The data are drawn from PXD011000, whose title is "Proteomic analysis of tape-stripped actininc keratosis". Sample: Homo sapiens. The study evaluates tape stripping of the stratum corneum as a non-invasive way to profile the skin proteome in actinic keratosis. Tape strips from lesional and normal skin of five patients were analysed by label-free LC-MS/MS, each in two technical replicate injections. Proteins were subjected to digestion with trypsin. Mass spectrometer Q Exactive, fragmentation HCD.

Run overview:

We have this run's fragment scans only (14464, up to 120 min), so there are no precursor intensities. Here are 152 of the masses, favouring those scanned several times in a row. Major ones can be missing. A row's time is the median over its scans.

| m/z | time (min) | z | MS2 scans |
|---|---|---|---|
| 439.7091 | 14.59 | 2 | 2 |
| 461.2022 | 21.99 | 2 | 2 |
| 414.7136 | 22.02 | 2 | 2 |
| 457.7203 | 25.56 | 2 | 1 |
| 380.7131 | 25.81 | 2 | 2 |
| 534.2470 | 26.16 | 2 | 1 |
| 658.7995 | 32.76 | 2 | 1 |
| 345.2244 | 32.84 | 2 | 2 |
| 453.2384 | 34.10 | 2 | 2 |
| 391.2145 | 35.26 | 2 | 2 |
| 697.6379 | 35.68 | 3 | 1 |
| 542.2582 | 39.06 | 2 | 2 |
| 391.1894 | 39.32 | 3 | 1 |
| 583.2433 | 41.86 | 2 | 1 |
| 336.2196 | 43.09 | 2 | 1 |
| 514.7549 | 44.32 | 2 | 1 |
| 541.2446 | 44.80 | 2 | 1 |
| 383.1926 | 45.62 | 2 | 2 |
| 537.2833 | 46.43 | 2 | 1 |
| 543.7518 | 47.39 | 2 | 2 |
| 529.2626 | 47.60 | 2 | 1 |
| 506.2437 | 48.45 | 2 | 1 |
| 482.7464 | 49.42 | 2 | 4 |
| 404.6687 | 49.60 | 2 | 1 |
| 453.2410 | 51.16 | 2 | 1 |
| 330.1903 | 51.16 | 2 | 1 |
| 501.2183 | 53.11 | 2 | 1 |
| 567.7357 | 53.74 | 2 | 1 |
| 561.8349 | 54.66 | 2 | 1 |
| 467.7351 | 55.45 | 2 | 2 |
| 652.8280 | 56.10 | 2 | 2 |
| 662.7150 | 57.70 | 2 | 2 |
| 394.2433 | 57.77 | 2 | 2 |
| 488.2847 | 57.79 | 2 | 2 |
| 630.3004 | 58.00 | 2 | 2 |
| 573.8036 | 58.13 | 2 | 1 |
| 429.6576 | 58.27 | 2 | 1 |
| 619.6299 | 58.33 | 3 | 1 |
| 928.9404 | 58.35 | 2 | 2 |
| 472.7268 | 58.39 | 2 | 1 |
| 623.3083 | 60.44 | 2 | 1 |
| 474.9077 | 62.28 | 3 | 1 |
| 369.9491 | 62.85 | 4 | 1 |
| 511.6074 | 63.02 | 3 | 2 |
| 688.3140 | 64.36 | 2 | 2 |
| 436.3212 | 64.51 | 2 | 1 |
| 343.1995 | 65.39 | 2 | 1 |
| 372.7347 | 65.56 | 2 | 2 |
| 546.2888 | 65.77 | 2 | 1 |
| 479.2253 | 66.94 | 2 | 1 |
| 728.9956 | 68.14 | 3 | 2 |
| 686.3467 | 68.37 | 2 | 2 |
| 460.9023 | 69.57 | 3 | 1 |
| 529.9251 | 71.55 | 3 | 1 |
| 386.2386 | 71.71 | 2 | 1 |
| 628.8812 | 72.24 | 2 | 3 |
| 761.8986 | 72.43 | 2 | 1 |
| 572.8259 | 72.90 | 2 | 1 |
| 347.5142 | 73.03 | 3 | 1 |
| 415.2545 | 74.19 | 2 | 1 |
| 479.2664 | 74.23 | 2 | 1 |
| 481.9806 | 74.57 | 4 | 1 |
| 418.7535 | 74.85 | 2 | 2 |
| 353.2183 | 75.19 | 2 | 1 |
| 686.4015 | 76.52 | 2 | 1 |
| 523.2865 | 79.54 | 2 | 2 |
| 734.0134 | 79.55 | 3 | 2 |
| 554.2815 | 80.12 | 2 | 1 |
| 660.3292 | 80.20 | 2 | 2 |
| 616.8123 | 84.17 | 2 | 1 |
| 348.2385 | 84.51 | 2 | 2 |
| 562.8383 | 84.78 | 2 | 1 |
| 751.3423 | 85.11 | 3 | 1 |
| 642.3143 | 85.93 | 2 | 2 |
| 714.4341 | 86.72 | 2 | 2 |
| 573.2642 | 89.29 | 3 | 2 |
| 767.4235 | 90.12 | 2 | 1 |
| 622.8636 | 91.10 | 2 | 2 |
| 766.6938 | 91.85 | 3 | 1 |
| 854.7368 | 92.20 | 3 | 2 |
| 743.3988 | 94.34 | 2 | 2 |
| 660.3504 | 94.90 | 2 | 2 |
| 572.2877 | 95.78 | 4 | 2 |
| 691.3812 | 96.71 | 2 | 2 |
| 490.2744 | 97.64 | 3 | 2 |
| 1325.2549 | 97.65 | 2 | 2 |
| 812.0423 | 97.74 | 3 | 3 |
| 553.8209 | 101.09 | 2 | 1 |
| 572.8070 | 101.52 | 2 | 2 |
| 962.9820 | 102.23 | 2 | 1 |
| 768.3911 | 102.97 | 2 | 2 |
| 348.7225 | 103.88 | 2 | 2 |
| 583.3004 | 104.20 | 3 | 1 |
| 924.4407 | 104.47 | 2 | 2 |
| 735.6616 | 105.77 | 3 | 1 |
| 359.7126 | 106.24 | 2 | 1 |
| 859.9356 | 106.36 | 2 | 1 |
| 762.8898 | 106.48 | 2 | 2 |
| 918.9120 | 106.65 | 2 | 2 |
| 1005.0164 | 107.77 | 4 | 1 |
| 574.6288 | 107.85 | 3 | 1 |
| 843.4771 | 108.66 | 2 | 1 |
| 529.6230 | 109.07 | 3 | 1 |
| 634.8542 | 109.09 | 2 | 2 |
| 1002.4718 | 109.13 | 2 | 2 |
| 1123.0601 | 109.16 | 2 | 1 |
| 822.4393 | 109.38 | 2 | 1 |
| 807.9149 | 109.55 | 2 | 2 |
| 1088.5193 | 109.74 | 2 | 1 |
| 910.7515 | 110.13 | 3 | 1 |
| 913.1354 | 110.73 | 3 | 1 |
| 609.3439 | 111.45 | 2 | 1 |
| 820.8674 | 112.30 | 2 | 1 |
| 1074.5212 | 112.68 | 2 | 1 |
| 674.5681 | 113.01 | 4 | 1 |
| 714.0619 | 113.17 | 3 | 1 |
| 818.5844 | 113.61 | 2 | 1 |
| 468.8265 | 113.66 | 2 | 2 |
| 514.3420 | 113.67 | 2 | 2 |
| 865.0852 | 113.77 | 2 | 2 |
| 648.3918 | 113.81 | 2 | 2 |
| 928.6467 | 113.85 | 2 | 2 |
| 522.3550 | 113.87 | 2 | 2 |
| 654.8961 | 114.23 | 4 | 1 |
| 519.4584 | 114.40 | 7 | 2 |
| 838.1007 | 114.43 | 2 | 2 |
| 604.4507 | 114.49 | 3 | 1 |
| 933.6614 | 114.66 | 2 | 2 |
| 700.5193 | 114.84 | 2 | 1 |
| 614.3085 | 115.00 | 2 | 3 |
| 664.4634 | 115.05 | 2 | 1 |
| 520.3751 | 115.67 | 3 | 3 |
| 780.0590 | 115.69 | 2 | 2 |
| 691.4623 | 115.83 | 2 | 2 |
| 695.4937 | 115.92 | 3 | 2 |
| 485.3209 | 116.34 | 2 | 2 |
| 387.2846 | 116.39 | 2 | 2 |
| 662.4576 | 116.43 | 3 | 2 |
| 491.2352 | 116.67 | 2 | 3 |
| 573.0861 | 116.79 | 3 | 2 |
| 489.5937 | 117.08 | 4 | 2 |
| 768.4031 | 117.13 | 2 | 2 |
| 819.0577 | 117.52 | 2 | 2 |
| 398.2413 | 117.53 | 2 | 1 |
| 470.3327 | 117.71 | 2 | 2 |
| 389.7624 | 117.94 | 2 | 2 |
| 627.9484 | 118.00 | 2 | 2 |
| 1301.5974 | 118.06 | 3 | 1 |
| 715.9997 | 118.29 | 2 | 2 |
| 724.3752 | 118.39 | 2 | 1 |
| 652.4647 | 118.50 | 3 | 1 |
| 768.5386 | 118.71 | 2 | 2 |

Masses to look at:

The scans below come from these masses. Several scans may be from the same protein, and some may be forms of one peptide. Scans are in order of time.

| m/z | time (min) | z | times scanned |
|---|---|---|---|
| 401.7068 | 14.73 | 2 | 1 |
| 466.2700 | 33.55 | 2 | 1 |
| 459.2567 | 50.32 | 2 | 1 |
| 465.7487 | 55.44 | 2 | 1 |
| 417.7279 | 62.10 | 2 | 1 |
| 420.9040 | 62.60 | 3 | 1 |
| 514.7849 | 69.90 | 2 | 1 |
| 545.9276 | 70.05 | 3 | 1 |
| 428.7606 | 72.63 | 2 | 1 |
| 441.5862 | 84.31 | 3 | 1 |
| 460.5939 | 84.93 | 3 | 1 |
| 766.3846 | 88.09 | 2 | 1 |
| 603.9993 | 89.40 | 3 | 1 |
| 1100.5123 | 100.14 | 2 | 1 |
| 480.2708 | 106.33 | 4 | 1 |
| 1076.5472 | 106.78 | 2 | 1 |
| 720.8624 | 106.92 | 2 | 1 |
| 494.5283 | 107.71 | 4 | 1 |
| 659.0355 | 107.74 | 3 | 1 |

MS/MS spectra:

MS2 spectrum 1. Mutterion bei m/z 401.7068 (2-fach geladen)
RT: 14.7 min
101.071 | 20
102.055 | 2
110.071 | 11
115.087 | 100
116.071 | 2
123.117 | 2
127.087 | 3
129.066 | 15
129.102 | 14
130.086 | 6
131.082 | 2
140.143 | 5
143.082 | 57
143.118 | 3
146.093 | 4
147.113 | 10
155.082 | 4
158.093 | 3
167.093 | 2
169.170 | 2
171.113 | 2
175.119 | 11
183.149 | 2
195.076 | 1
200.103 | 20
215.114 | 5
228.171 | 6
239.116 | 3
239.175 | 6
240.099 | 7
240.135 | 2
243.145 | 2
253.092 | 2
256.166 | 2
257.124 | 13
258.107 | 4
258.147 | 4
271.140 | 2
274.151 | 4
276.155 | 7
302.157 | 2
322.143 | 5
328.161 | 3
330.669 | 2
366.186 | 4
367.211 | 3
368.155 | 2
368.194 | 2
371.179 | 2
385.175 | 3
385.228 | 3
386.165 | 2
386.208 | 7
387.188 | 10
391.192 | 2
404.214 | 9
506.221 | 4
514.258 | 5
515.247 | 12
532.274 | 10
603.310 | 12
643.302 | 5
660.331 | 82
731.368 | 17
Assignments: 147.11: y1; 276.16: y2; 404.21: y3; 532.27: y4; 603.31: y5; 302.16: y5++; 660.33: y6; 330.67: y6++; 731.37: y7; 366.19: y7++; 143.08: b2; 200.10: b3; 271.14: b4; 129.10: y1-H2O; 130.09: y1-NH3; 258.15: y2-H2O; 386.21: y3-H2O; 387.19: y3-NH3; 514.26: y4-H2O; 515.25: y4-NH3; 643.30: y6-NH3; 115.09: a2; 243.15: a4; 129.07: int. AG; 240.10: int. QE-H2O; 257.12: int. QQ; 258.11: int. QE; 328.16: int. AQQ; 368.16: int. QQE-H2O; 386.17: int. QQE; 101.07: imm Q; 102.06: imm E
Rank 1: AAGAQQEK, confident
Source protein: Cystatin-M (CST6, Q15828)

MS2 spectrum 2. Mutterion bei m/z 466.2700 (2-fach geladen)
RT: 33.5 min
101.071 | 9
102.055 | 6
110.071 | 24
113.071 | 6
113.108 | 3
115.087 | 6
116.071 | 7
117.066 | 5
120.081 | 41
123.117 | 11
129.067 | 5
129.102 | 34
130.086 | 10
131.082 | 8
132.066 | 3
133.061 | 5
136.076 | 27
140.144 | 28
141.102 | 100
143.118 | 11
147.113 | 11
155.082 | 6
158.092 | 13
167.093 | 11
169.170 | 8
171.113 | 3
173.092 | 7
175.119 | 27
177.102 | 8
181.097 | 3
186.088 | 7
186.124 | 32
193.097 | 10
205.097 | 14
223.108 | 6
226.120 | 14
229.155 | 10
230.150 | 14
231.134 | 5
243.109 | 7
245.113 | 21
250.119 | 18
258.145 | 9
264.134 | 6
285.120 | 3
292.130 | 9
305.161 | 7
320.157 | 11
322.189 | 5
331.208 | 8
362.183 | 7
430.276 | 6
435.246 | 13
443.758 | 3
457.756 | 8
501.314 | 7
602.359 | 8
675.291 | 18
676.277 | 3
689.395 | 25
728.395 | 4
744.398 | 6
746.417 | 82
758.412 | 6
Assignments: 175.12: y1; 331.21: y3; 430.28: y4; 501.31: y5; 602.36: y6; 689.40: y7; 746.42: y8; 186.12: b1; 158.09: y1-NH3; 226.12: b2-NH3; 457.76: precursor-NH3++
Rank 1: (+57.02)-KGSTAVGVR, likely; K(+57.02)GSTAVGVR, unlikely
The fragments leave the site open.
Source protein: Proteasome subunit alpha type-7 (PSMA7, O14818)

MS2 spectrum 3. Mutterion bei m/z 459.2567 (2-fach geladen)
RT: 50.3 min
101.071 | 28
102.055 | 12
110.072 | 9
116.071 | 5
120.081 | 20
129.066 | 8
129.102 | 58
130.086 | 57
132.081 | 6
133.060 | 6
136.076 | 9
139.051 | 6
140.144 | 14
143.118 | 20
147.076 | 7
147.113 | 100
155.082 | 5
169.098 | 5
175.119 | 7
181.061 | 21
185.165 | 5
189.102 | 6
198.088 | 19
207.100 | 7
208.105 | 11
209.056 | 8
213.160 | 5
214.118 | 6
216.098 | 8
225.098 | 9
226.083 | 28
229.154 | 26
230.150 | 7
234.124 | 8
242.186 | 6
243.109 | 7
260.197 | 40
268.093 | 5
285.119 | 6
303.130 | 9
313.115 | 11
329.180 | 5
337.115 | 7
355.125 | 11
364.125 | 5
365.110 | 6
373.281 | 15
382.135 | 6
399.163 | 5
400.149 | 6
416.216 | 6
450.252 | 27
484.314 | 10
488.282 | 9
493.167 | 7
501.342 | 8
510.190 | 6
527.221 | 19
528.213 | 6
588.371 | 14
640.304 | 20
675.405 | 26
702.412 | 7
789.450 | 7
Assignments: 147.11: y1; 260.20: y2; 373.28: y3; 501.34: y4; 588.37: y5; 675.41: y6; 789.45: y7; 243.11: b2; 129.10: y1-H2O; 130.09: y1-NH3; 242.19: y2-H2O; 484.31: y4-NH3; 225.10: b2-H2O; 226.08: b2-NH3; 313.12: b3-NH3; 399.16: b4-H2O; 400.15: b4-NH3; 527.22: b5-H2O; 640.30: b6-H2O; 101.07: a1; 450.25: precursor-H2O++; 198.09: int. SQ-H2O; 216.10: int. SQ; 285.12: int. SSQ-H2O; 303.13: int. SSQ; 329.18: int. SQL; 416.22: int. SSQL
Rank 1: QNSSQLLK, confident
Source protein: Cystatin-M (CST6, Q15828)

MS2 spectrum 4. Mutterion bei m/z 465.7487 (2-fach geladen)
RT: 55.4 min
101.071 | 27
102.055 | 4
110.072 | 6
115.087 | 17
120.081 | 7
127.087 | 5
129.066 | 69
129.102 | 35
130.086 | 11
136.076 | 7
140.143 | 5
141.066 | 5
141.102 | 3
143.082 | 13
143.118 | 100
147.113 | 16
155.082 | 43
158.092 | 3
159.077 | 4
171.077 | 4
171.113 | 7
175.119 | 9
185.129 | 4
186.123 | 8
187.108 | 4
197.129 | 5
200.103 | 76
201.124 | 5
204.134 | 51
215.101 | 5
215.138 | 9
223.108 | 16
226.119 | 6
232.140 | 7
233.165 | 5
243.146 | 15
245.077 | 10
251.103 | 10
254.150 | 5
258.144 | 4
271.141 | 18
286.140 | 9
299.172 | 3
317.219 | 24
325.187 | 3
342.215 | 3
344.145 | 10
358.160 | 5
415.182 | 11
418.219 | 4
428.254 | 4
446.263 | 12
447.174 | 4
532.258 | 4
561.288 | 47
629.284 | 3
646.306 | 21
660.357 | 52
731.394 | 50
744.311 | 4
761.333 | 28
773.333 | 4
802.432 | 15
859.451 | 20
Assignments: 147.11: y1; 204.13: y2; 317.22: y3; 446.26: y4; 561.29: y5; 660.36: y6; 731.39: y7; 802.43: y8; 859.45: y9; 129.07: b2; 200.10: b3; 271.14: b4; 129.10: y1-H2O; 130.09: y1-NH3; 186.12: y2-H2O; 187.11: y2-NH3; 428.25: y4-H2O; 101.07: a2; 243.15: a4; 115.09: int. AA-CO; 143.08: int. AA; 143.12: int. AV-CO; 171.11: int. AV; 215.10: int. VD; 245.08: int. DE; 286.14: int. AVD; 299.17: int. GAAV; 344.15: int. VDE; 358.16: int. DEL; 415.18: int. AVDE; 102.06: imm E
Rank 1: AGAAVDELGK, confident
Source protein: Phosphatidylethanolamine-binding protein 1 (PEBP1, P30086)

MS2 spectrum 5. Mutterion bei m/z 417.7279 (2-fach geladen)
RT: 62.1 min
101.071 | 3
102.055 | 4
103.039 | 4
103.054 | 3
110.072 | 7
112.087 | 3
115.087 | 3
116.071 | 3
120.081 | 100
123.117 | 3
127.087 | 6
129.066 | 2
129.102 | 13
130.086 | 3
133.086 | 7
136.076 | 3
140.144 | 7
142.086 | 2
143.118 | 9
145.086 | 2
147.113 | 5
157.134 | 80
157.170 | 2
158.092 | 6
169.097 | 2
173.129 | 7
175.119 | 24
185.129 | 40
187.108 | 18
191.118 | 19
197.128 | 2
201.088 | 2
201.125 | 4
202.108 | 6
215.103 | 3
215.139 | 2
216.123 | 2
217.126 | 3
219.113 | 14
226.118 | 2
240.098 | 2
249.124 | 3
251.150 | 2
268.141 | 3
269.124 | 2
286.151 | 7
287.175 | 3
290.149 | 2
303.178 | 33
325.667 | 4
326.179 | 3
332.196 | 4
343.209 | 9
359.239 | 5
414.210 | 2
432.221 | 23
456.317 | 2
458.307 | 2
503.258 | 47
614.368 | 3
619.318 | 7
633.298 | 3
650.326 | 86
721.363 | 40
Assignments: 175.12: y1; 303.18: y2; 432.22: y3; 503.26: y4; 650.33: y5; 325.67: y5++; 721.36: y6; 185.13: b2; 332.20: b3; 158.09: y1-NH3; 286.15: y2-NH3; 414.21: y3-H2O; 633.30: y5-NH3; 157.13: a2; 191.12: int. AF-CO; 201.09: int. AE; 219.11: int. AF; 290.15: int. AFA; 101.07: imm Q; 102.06: imm E; 112.09: imm R-NH3; 120.08: imm F
Rank 1: LAFAEQR, confident
Source protein: Sialidase-2 (NEU2, Q9Y3R4)

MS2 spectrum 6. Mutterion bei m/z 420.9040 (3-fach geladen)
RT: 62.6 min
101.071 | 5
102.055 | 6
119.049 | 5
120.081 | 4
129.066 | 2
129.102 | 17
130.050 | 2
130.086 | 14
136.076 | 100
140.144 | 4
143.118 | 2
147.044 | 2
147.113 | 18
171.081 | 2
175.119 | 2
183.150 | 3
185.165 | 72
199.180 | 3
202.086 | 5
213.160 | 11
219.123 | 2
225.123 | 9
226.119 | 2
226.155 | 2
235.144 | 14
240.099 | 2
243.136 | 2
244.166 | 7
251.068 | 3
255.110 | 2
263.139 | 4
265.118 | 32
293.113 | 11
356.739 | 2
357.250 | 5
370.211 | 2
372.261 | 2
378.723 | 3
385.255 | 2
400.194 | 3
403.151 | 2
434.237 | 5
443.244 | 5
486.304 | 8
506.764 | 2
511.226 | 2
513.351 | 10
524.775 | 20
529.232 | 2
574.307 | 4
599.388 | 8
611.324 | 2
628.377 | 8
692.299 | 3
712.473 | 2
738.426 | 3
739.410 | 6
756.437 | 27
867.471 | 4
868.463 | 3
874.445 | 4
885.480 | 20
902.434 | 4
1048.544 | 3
Assignments: 147.11: y1; 357.25: y3; 513.35: y4; 628.38: y5; 756.44: y6; 378.72: y6++; 885.48: y7; 443.24: y7++; 1048.54: y8; 524.78: y8++; 574.31: y9++; 213.16: b2; 129.10: y1-H2O; 130.09: y1-NH3; 738.43: y6-H2O; 739.41: y6-NH3; 370.21: y6-NH3++; 867.47: y7-H2O; 434.24: y7-H2O++; 185.17: a2; 235.14: int. VY-CO; 263.14: int. VY; 265.12: int. YE-CO; 293.11: int. YE; 400.19: int. QDR; 101.07: imm Q; 102.06: imm E; 136.08: imm Y
Rank 1: LVYEQDRPLK, confident
Source protein: Phosphatidylethanolamine-binding protein 1 (PEBP1, P30086)

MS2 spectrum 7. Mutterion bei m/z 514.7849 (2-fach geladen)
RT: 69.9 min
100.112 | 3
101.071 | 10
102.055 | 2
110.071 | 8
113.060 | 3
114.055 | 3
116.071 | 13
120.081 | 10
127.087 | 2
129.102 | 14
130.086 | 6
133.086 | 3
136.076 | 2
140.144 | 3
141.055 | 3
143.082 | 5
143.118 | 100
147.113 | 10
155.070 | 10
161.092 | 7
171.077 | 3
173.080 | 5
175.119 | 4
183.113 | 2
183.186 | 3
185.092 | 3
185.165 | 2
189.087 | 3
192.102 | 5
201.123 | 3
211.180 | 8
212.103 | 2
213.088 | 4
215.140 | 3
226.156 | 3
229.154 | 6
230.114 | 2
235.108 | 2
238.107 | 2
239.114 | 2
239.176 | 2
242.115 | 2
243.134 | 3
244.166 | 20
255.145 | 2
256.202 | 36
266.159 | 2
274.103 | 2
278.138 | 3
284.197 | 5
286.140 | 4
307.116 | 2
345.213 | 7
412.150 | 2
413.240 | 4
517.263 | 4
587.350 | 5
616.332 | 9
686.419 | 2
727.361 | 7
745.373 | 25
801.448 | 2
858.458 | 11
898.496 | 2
Assignments: 147.11: y1; 244.17: y2; 345.21: y3; 517.26: y5; 616.33: y6; 745.37: y7; 858.46: y8; 284.20: b2; 413.24: b3; 129.10: y1-H2O; 130.09: y1-NH3; 226.16: y2-H2O; 727.36: y7-H2O; 143.12: a1; 256.20: a2; 215.14: int. IE-CO; 243.13: int. IE; 274.10: int. GDT; 286.14: int. EVG; 102.06: imm E
Rank 1: (+57.02)-IIEVGDTPK, probable
Source protein: Protein transport protein Sec61 subunit alpha isoform 1 (SEC61A1, P61619) (or a close relative)

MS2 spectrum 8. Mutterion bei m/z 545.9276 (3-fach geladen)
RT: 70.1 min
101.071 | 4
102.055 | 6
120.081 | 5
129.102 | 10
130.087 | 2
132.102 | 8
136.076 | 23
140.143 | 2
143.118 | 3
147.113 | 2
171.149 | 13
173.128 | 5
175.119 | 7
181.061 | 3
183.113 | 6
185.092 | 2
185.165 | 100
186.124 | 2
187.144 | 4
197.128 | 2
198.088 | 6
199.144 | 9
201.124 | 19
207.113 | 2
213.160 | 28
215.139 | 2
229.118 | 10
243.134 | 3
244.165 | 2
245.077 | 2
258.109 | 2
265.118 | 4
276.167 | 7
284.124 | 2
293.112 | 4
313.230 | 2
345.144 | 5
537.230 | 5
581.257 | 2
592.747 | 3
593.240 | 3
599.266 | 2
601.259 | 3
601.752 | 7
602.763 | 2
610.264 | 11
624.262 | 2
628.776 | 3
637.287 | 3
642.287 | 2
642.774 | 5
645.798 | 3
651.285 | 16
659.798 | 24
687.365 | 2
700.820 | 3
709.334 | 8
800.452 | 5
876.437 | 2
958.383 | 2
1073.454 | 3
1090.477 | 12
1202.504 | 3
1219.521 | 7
Assignments: nothing assigned
Rank 1: no peptide assigned

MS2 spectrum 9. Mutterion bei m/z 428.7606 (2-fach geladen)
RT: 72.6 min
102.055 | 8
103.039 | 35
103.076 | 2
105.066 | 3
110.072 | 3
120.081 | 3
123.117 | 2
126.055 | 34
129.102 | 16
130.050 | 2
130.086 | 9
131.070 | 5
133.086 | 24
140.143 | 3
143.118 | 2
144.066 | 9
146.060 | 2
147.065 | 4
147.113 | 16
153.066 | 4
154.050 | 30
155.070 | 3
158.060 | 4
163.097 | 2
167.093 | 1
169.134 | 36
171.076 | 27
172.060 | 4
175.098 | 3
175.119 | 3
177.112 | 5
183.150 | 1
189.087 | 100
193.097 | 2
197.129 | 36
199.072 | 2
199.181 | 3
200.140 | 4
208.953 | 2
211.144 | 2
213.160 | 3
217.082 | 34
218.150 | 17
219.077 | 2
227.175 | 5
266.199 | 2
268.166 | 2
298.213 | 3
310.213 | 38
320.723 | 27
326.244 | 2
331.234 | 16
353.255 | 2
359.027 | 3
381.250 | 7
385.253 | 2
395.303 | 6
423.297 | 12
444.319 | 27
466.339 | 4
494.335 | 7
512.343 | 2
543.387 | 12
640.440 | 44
Assignments: 147.11: y1; 218.15: y2; 331.23: y3; 444.32: y4; 543.39: y5; 640.44: y6; 320.72: y6++; 217.08: b2; 129.10: y1-H2O; 130.09: y1-NH3; 200.14: y2-H2O; 199.07: b2-H2O; 189.09: a2; 169.13: int. PV-CO; 197.13: int. PV; 199.18: int. LL-CO; 213.16: int. VL; 227.18: int. LL; 298.21: int. LLA; 310.21: int. PVL; 326.24: int. VLL; 423.30: int. PVLL; 494.34: int. PVLLA; 102.06: imm E
Rank 1: SEPVLLAK, confident
Source protein: Sialidase-2 (NEU2, Q9Y3R4)

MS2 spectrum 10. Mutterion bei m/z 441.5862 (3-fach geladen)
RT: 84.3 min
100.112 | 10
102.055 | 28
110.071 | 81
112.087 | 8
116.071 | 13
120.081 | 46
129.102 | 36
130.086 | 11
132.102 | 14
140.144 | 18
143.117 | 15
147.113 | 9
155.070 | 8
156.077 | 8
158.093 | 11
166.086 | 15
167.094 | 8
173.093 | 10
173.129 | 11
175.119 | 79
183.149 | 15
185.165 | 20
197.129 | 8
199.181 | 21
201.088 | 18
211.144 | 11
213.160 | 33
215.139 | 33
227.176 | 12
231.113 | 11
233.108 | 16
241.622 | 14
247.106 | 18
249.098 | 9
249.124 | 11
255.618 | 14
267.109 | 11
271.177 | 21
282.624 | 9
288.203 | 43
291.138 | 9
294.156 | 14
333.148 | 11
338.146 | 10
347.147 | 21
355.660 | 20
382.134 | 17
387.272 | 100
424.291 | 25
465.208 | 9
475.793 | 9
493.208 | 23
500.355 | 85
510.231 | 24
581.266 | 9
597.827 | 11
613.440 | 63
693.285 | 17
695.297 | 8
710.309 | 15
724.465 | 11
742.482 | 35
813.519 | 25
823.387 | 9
Assignments: 175.12: y1; 288.20: y2; 387.27: y3; 500.36: y4; 613.44: y5; 742.48: y6; 813.52: y7; 475.79: y8++; 597.83: y10++; 510.23: b4; 255.62: b4++; 581.27: b5; 291.14: b5++; 710.31: b6; 355.66: b6++; 823.39: b7; 158.09: y1-NH3; 271.18: y2-NH3; 724.47: y6-H2O; 493.21: b4-NH3; 247.11: b4-NH3++; 282.62: b5-NH3++; 693.29: b6-NH3; 347.15: b6-NH3++; 173.09: int. AE-CO; 185.17: int. IV-CO; 199.18: int. LI-CO; 201.09: int. AE; 213.16: int. IV; 227.18: int. LI; 249.10: int. EH-H2O; 267.11: int. EH; 338.15: int. EHA; 382.13: int. DEH; 102.06: imm E; 110.07: imm H; 112.09: imm R-NH3
Rank 1: KDEHAELIVLR, confident
Source protein: Sialidase-2 (NEU2, Q9Y3R4)

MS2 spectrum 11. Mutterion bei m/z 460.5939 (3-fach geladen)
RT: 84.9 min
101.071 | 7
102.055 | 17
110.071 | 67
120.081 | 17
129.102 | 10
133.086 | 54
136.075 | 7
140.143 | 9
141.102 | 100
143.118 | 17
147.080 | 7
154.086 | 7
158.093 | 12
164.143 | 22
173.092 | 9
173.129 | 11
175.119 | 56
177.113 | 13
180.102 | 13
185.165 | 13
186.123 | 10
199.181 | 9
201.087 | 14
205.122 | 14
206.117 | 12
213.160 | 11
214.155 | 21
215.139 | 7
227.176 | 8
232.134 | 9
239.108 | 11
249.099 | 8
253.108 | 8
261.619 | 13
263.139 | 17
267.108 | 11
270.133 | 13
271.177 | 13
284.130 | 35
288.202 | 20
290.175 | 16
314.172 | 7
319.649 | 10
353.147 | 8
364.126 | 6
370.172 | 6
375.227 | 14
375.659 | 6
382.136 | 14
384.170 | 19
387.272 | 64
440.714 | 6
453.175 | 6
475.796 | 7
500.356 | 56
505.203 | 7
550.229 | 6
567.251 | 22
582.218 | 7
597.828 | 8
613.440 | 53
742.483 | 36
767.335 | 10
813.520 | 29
Compared with scan 10, this peptide measures about 57.02 Da heavier. The peaks in common include that scan's y2, y3, y4, y5, y6, y7, y8++ and y10++. Moved by the same mass, divided by the ion's charge: that scan's b4 to 567.25, b4++ to 284.13, b5++ to 319.65, b6 to 767.34, b6++ to 384.17.
Assignments: 175.12: y1; 288.20: y2; 387.27: y3; 500.36: y4; 613.44: y5; 742.48: y6; 813.52: y7; 475.80: y8++; 597.83: y10++; 186.12: b1; 567.25: b4; 284.13: b4++; 319.65: b5++; 767.34: b6; 384.17: b6++; 440.71: b7++; 158.09: y1-NH3; 271.18: y2-NH3; 550.23: b4-NH3; 375.66: b6-NH3++; 173.09: int. AE-CO; 185.17: int. IV-CO; 199.18: int. LI-CO; 201.09: int. AE; 213.16: int. IV; 227.18: int. LI; 249.10: int. EH-H2O; 267.11: int. EH; 314.17: int. AEL; 364.13: int. DEH-H2O; 382.14: int. DEH; 453.18: int. DEHA; 102.06: imm E; 110.07: imm H
Rank 1: (+57.02)-KDEHAELIVLR, probable
Source protein: Sialidase-2 (NEU2, Q9Y3R4)

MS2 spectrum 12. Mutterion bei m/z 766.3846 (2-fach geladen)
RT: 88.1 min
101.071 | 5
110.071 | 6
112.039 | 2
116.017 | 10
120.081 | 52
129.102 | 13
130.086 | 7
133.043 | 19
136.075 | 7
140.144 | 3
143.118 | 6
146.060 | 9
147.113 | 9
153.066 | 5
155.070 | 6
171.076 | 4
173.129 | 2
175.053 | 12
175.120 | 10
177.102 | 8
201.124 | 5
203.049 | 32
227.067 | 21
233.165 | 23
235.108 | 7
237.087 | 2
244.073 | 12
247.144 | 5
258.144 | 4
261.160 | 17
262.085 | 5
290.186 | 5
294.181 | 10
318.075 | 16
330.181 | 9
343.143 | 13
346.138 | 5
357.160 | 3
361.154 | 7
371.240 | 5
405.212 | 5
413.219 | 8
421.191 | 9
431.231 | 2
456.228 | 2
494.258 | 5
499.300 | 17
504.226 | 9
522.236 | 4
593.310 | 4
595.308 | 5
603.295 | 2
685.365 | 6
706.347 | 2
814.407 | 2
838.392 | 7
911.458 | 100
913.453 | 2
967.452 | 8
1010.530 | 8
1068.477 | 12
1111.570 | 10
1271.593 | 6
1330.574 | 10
Assignments: 175.12: y1; 371.24: y3; 499.30: y4; 685.37: y6; 814.41: y7; 911.46: y8; 456.23: y8++; 1010.53: y9; 1111.57: y10; 1271.59: y11; 261.16: b2; 421.19: b3; 522.24: b4; 504.23: b4-H2O; 603.30: b5-H2O; 233.17: a2; 173.13: int. TV-CO; 201.12: int. TV; 244.07: int. C(+57.02)T-H2O; 262.09: int. C(+57.02)T; 343.14: int. C(+57.02)TV-H2O; 361.15: int. C(+57.02)TV; 101.07: imm Q; 120.08: imm F; 133.04: imm C(cam)
Rank 1: FLC(+57.02)TVPEADQPVR, confident
Source protein: Interleukin-36 receptor antagonist protein (IL36RN, Q9UBH0)

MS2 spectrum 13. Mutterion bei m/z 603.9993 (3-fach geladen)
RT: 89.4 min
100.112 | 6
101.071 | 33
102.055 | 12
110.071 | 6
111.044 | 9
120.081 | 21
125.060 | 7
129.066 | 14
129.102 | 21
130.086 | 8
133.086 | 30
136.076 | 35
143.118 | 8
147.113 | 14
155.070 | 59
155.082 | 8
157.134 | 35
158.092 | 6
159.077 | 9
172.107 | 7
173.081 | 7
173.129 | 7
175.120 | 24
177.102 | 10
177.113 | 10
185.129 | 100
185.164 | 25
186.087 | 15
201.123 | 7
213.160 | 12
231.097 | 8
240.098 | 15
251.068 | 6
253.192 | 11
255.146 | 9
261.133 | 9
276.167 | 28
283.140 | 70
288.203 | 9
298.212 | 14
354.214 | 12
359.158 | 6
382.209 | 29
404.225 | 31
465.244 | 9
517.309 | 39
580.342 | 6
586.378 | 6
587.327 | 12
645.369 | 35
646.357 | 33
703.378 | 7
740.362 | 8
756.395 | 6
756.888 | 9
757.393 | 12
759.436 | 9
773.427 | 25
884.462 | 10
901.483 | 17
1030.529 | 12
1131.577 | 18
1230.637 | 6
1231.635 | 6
Assignments: 175.12: y1; 276.17: y2; 404.23: y3; 517.31: y4; 645.37: y5; 773.43: y6; 901.48: y7; 1030.53: y8; 1131.58: y9; 1230.64: y10; 756.89: y13++; 185.13: b2; 298.21: b3; 580.34: b6; 158.09: y1-NH3; 756.40: y6-NH3; 884.46: y7-NH3; 157.13: a2; 283.14: int. PGQ; 359.16: int. TEQ; 382.21: int. PGQV; 101.07: imm Q; 102.06: imm E; 757.39: y13++ isotope; 1231.64: y10 isotope
Rank 1: IAIPGQVTEQQQLQTR, confident
Source protein: Sialidase-2 (NEU2, Q9Y3R4)

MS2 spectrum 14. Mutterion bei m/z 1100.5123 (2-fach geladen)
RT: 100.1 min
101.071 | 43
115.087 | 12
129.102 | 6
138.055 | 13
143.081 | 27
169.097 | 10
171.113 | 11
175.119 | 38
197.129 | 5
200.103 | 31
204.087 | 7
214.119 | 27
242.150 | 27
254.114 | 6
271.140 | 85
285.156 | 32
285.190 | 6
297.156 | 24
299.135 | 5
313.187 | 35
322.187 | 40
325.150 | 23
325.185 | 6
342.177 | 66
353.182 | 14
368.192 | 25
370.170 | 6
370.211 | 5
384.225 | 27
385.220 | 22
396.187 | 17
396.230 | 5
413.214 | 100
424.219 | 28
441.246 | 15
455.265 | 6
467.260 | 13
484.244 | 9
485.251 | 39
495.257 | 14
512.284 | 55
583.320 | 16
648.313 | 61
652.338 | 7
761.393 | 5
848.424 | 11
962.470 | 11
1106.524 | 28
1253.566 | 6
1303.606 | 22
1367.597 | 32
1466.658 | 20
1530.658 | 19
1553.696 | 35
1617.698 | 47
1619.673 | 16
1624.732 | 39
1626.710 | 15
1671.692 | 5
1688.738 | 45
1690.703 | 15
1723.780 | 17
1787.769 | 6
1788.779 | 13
Assignments: 175.12: y1; 322.19: y2; 485.25: y3; 648.31: y4; 761.39: y5; 848.42: y6; 962.47: y7; 1106.52: y9; 1253.57: y10; 1367.60: y11; 1530.66: y12; 1617.70: y13; 1688.74: y14; 143.08: b2; 271.14: b3; 342.18: b4; 413.21: b5; 512.28: b6; 583.32: b7; 1303.61: y11-CH4SO; 1553.70: y13-CH4SO; 1624.73: y14-CH4SO; 254.11: b3-NH3; 325.15: b4-NH3; 396.19: b5-NH3; 495.26: b6-NH3; 652.34: b8-H2O; 115.09: a2; 385.22: a5; 171.11: int. AV; 200.10: int. AQ; 242.15: int. AAV; 313.19: int. AAVA; 370.21: int. QAAV; 101.07: imm Q
Rank 1: AAQAAVASYNM(+15.99)GSNSIYYFR, confident
Source protein: Cystatin-M (CST6, Q15828)

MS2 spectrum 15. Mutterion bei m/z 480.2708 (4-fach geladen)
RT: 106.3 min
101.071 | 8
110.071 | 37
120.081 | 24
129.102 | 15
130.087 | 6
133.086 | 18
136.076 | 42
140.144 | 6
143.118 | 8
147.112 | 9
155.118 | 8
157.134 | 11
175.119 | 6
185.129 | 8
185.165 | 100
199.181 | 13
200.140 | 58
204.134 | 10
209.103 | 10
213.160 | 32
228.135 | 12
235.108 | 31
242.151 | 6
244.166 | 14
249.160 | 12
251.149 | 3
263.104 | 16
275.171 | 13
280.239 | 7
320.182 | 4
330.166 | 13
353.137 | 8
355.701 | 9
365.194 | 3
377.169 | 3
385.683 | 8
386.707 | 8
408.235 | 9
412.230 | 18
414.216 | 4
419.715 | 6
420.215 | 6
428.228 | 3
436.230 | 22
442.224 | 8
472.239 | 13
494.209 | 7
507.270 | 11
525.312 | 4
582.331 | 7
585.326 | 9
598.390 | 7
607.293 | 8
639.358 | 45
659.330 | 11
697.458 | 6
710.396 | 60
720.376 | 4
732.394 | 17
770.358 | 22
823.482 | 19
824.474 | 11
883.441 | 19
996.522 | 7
Assignments: 147.11: y1; 204.13: y2; 275.17: y3; 412.23: y4; 525.31: y5; 582.33: y6; 639.36: y7; 320.18: y7++; 710.40: y8; 355.70: y8++; 823.48: y9; 213.16: b2; 129.10: y1-H2O; 130.09: y1-NH3; 185.17: a2; 157.13: int. LA-CO; 185.13: int. LA; 209.10: int. HA; 228.14: int. GGL; 242.15: int. QL; 251.15: int. LH; 365.19: int. LHN; 414.22: int. YLH; 494.21: int. HNNQ; 101.07: imm Q; 110.07: imm H; 136.08: imm Y
Rank 1: VLYLHNNQLLAGGLHAGK, confident
Source protein: Interleukin-36 receptor antagonist protein (IL36RN, Q9UBH0)

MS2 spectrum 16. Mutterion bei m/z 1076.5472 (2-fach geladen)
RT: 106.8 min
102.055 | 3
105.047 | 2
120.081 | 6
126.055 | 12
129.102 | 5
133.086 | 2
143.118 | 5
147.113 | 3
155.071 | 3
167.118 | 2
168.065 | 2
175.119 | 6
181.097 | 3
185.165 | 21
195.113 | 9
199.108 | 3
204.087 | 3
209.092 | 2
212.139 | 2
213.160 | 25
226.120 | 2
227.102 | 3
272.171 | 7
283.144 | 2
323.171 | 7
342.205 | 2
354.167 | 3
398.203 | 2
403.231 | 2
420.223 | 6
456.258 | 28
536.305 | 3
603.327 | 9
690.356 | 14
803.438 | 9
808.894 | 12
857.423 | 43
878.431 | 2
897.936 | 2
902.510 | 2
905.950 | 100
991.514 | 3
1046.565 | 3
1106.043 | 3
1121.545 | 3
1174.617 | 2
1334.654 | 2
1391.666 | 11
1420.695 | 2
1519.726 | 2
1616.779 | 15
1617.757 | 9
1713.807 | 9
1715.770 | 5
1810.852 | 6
Assignments: 175.12: y1; 272.17: y2; 456.26: y4; 603.33: y5; 690.36: y6; 803.44: y7; 902.51: y8; 1046.57: y10; 1174.62: y11; 1334.65: y12; 1391.67: y13; 1519.73: y14; 1616.78: y15; 808.89: y15++; 1713.81: y16; 857.42: y16++; 905.95: y17++; 213.16: b2; 342.21: b3; 536.31: b5; 185.17: a2; 167.12: int. PP-CO; 195.11: int. PP; 199.11: int. EP-CO; 209.09: int. EP-H2O; 226.12: int. PQ; 227.10: int. EP; 323.17: int. PPQ; 420.22: int. PPPQ; 102.06: imm E; 120.08: imm F
Rank 1: LVEPPPQGC(+57.02)QGSVISFPSPR, confident
Source protein: Sialidase-2 (NEU2, Q9Y3R4)

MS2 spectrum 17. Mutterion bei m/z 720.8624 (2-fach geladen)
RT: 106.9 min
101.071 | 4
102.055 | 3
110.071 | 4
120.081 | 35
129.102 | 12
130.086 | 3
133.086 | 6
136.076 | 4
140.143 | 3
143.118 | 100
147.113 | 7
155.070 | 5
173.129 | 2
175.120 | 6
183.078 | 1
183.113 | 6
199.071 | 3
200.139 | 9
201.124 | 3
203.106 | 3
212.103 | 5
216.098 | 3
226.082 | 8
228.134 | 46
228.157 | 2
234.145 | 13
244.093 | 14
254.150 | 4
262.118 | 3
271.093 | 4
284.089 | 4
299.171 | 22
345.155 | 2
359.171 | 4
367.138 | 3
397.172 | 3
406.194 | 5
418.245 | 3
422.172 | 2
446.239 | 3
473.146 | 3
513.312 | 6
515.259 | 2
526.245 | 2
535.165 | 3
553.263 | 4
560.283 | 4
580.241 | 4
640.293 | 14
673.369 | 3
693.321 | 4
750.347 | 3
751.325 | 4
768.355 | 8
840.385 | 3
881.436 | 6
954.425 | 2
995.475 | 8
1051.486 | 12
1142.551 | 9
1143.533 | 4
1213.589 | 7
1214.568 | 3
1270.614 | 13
Assignments: 147.11: y1; 234.15: y2; 406.19: y4; 553.26: y5; 640.29: y6; 768.36: y7; 881.44: y8; 995.48: y9; 1142.55: y10; 1213.59: y11; 1270.61: y12; 228.13: b2; 299.17: b3; 446.24: b4; 560.28: b5; 673.37: b6; 129.10: y1-H2O; 130.09: y1-NH3; 750.35: y7-H2O; 751.33: y7-NH3; 143.12: a1; 200.14: a2; 418.25: a4; 216.10: int. QS; 262.12: int. FN; 101.07: imm Q; 120.08: imm F
Rank 1: (+57.02)-IGAFNIQSFGDSK, probable
Source protein: Deoxyribonuclease-1-like 2 (DNASE1L2, Q92874)

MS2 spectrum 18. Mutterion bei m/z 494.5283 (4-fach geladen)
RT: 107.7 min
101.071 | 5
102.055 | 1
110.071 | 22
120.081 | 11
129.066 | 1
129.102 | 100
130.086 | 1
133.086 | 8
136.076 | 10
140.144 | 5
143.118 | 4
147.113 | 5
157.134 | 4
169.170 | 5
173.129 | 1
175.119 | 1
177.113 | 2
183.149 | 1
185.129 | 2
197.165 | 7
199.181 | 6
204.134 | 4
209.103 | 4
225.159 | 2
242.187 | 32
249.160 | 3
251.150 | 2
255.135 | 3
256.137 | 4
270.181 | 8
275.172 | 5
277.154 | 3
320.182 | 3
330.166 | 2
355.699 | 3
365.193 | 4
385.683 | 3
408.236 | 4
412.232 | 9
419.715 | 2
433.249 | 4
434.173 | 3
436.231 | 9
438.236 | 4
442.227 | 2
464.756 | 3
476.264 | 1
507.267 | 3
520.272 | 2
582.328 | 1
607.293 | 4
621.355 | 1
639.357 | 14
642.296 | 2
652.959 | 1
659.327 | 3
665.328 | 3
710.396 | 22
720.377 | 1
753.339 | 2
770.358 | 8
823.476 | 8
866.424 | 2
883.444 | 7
Relative to scan 15, the neutral mass is about 57.03 Da heavier. Recurring here: that scan's y3, y4, y6, y7, y7++, y8, y8++ and y9.
Assignments: 147.11: y1; 204.13: y2; 275.17: y3; 412.23: y4; 582.33: y6; 639.36: y7; 320.18: y7++; 710.40: y8; 355.70: y8++; 823.48: y9; 270.18: b2; 433.25: b3; 520.27: b8++; 130.09: y1-NH3; 129.10: a1; 242.19: a2; 129.07: int. AG; 157.13: int. LA-CO; 185.13: int. LA; 209.10: int. HA; 249.16: int. LY-CO; 251.15: int. LH; 277.15: int. LY; 365.19: int. LHN; 101.07: imm Q; 110.07: imm H; 136.08: imm Y
Rank 1: (+57.02)-VLYLHNNQLLAGGLHAGK, likely
Source protein: Interleukin-36 receptor antagonist protein (IL36RN, Q9UBH0), if the peptide is right

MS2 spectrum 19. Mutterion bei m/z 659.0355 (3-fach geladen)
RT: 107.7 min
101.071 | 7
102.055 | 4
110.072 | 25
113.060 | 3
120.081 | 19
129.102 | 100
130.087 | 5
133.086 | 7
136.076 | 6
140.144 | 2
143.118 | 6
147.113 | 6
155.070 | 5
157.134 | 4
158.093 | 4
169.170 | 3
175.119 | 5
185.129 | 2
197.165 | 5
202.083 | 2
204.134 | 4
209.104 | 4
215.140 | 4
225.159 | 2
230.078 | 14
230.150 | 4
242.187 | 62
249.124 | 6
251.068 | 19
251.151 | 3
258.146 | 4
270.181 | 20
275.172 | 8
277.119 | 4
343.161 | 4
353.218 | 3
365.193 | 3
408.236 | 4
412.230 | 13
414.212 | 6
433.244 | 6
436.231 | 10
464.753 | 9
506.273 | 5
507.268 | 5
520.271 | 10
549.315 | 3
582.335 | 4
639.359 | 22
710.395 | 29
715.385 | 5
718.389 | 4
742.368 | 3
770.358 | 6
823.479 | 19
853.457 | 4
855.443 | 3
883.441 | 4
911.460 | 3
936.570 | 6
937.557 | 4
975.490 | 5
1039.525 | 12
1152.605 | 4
Compared with scan 15, this peptide measures about 57.03 Da heavier. Recurring here: that scan's y1, y2, y3, y4, y6, y7, y8 and y9.
Assignments: 147.11: y1; 204.13: y2; 275.17: y3; 412.23: y4; 582.34: y6; 639.36: y7; 710.40: y8; 823.48: y9; 936.57: y10; 715.39: y14++; 853.46: y16++; 270.18: b2; 433.24: b3; 1039.53: b8; 520.27: b8++; 1152.61: b9; 130.09: y1-NH3; 258.15: y3-NH3; 129.10: a1; 242.19: a2; 157.13: int. LA-CO; 185.13: int. LA; 209.10: int. HA; 251.15: int. LH; 365.19: int. LHN; 414.21: int. YLH; 101.07: imm Q; 110.07: imm H; 136.08: imm Y
Rank 1: (+57.02)-VLYLHNNQLLAGGLHAGK, likely
Source protein: Interleukin-36 receptor antagonist protein (IL36RN, Q9UBH0), if the peptide is right

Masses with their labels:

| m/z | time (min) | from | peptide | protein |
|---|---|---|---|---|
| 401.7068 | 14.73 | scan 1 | AAGAQQEK | CST6 |
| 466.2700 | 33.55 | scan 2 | (+57.02)-KGSTAVGVR (site uncertain) | PSMA7 |
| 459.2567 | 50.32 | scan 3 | QNSSQLLK | CST6 |
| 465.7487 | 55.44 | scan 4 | AGAAVDELGK | PEBP1 |
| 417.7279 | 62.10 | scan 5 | LAFAEQR | NEU2 |
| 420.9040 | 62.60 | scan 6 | LVYEQDRPLK | PEBP1 |
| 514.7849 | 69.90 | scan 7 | (+57.02)-IIEVGDTPK | SEC61A1 (or a close relative) |
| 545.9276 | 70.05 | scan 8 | unlabelled | - |
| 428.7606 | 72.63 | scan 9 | SEPVLLAK | NEU2 |
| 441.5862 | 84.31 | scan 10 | KDEHAELIVLR | NEU2 |
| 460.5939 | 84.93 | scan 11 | (+57.02)-KDEHAELIVLR | NEU2 |
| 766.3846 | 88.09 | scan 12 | FLC(+57.02)TVPEADQPVR | IL36RN |
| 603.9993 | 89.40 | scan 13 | IAIPGQVTEQQQLQTR | NEU2 |
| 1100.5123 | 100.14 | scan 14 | AAQAAVASYNM(+15.99)GSNSIYYFR | CST6 |
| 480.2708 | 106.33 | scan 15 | VLYLHNNQLLAGGLHAGK | IL36RN |
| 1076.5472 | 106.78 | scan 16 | LVEPPPQGC(+57.02)QGSVISFPSPR | NEU2 |
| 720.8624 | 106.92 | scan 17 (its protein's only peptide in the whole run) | (+57.02)-IGAFNIQSFGDSK | DNASE1L2 (rests on one peptide) |
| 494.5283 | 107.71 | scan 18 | (+57.02)-VLYLHNNQLLAGGLHAGK (uncertain) | IL36RN, if the peptide is right |
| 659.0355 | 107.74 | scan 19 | (+57.02)-VLYLHNNQLLAGGLHAGK (uncertain) | IL36RN, if the peptide is right |

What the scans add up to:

- Scans 1, 3 and 14: 3 peptides of Cystatin-M (CST6, Q15828). These scans cover residues 51-70, 116-123 and 136-143 of its 149 residues.
- Scans 4 and 6: 2 peptides of Phosphatidylethanolamine-binding protein 1 (PEBP1, P30086). These scans cover residues 30-39 and 123-132 of its 187 residues.
- Scans 5, 9, 10, 11, 13 and 16: 5 peptides of Sialidase-2 (NEU2, Q9Y3R4). These scans cover residues 35-41, 45-55, 103-118, 264-283 and 322-329 of its 380 residues.
- Scans 12 and 15: 2 peptides of Interleukin-36 receptor antagonist protein (IL36RN, Q9UBH0). These scans cover residues 18-35 and 120-132 of its 155 residues. Scans 18 and 19 may belong here too.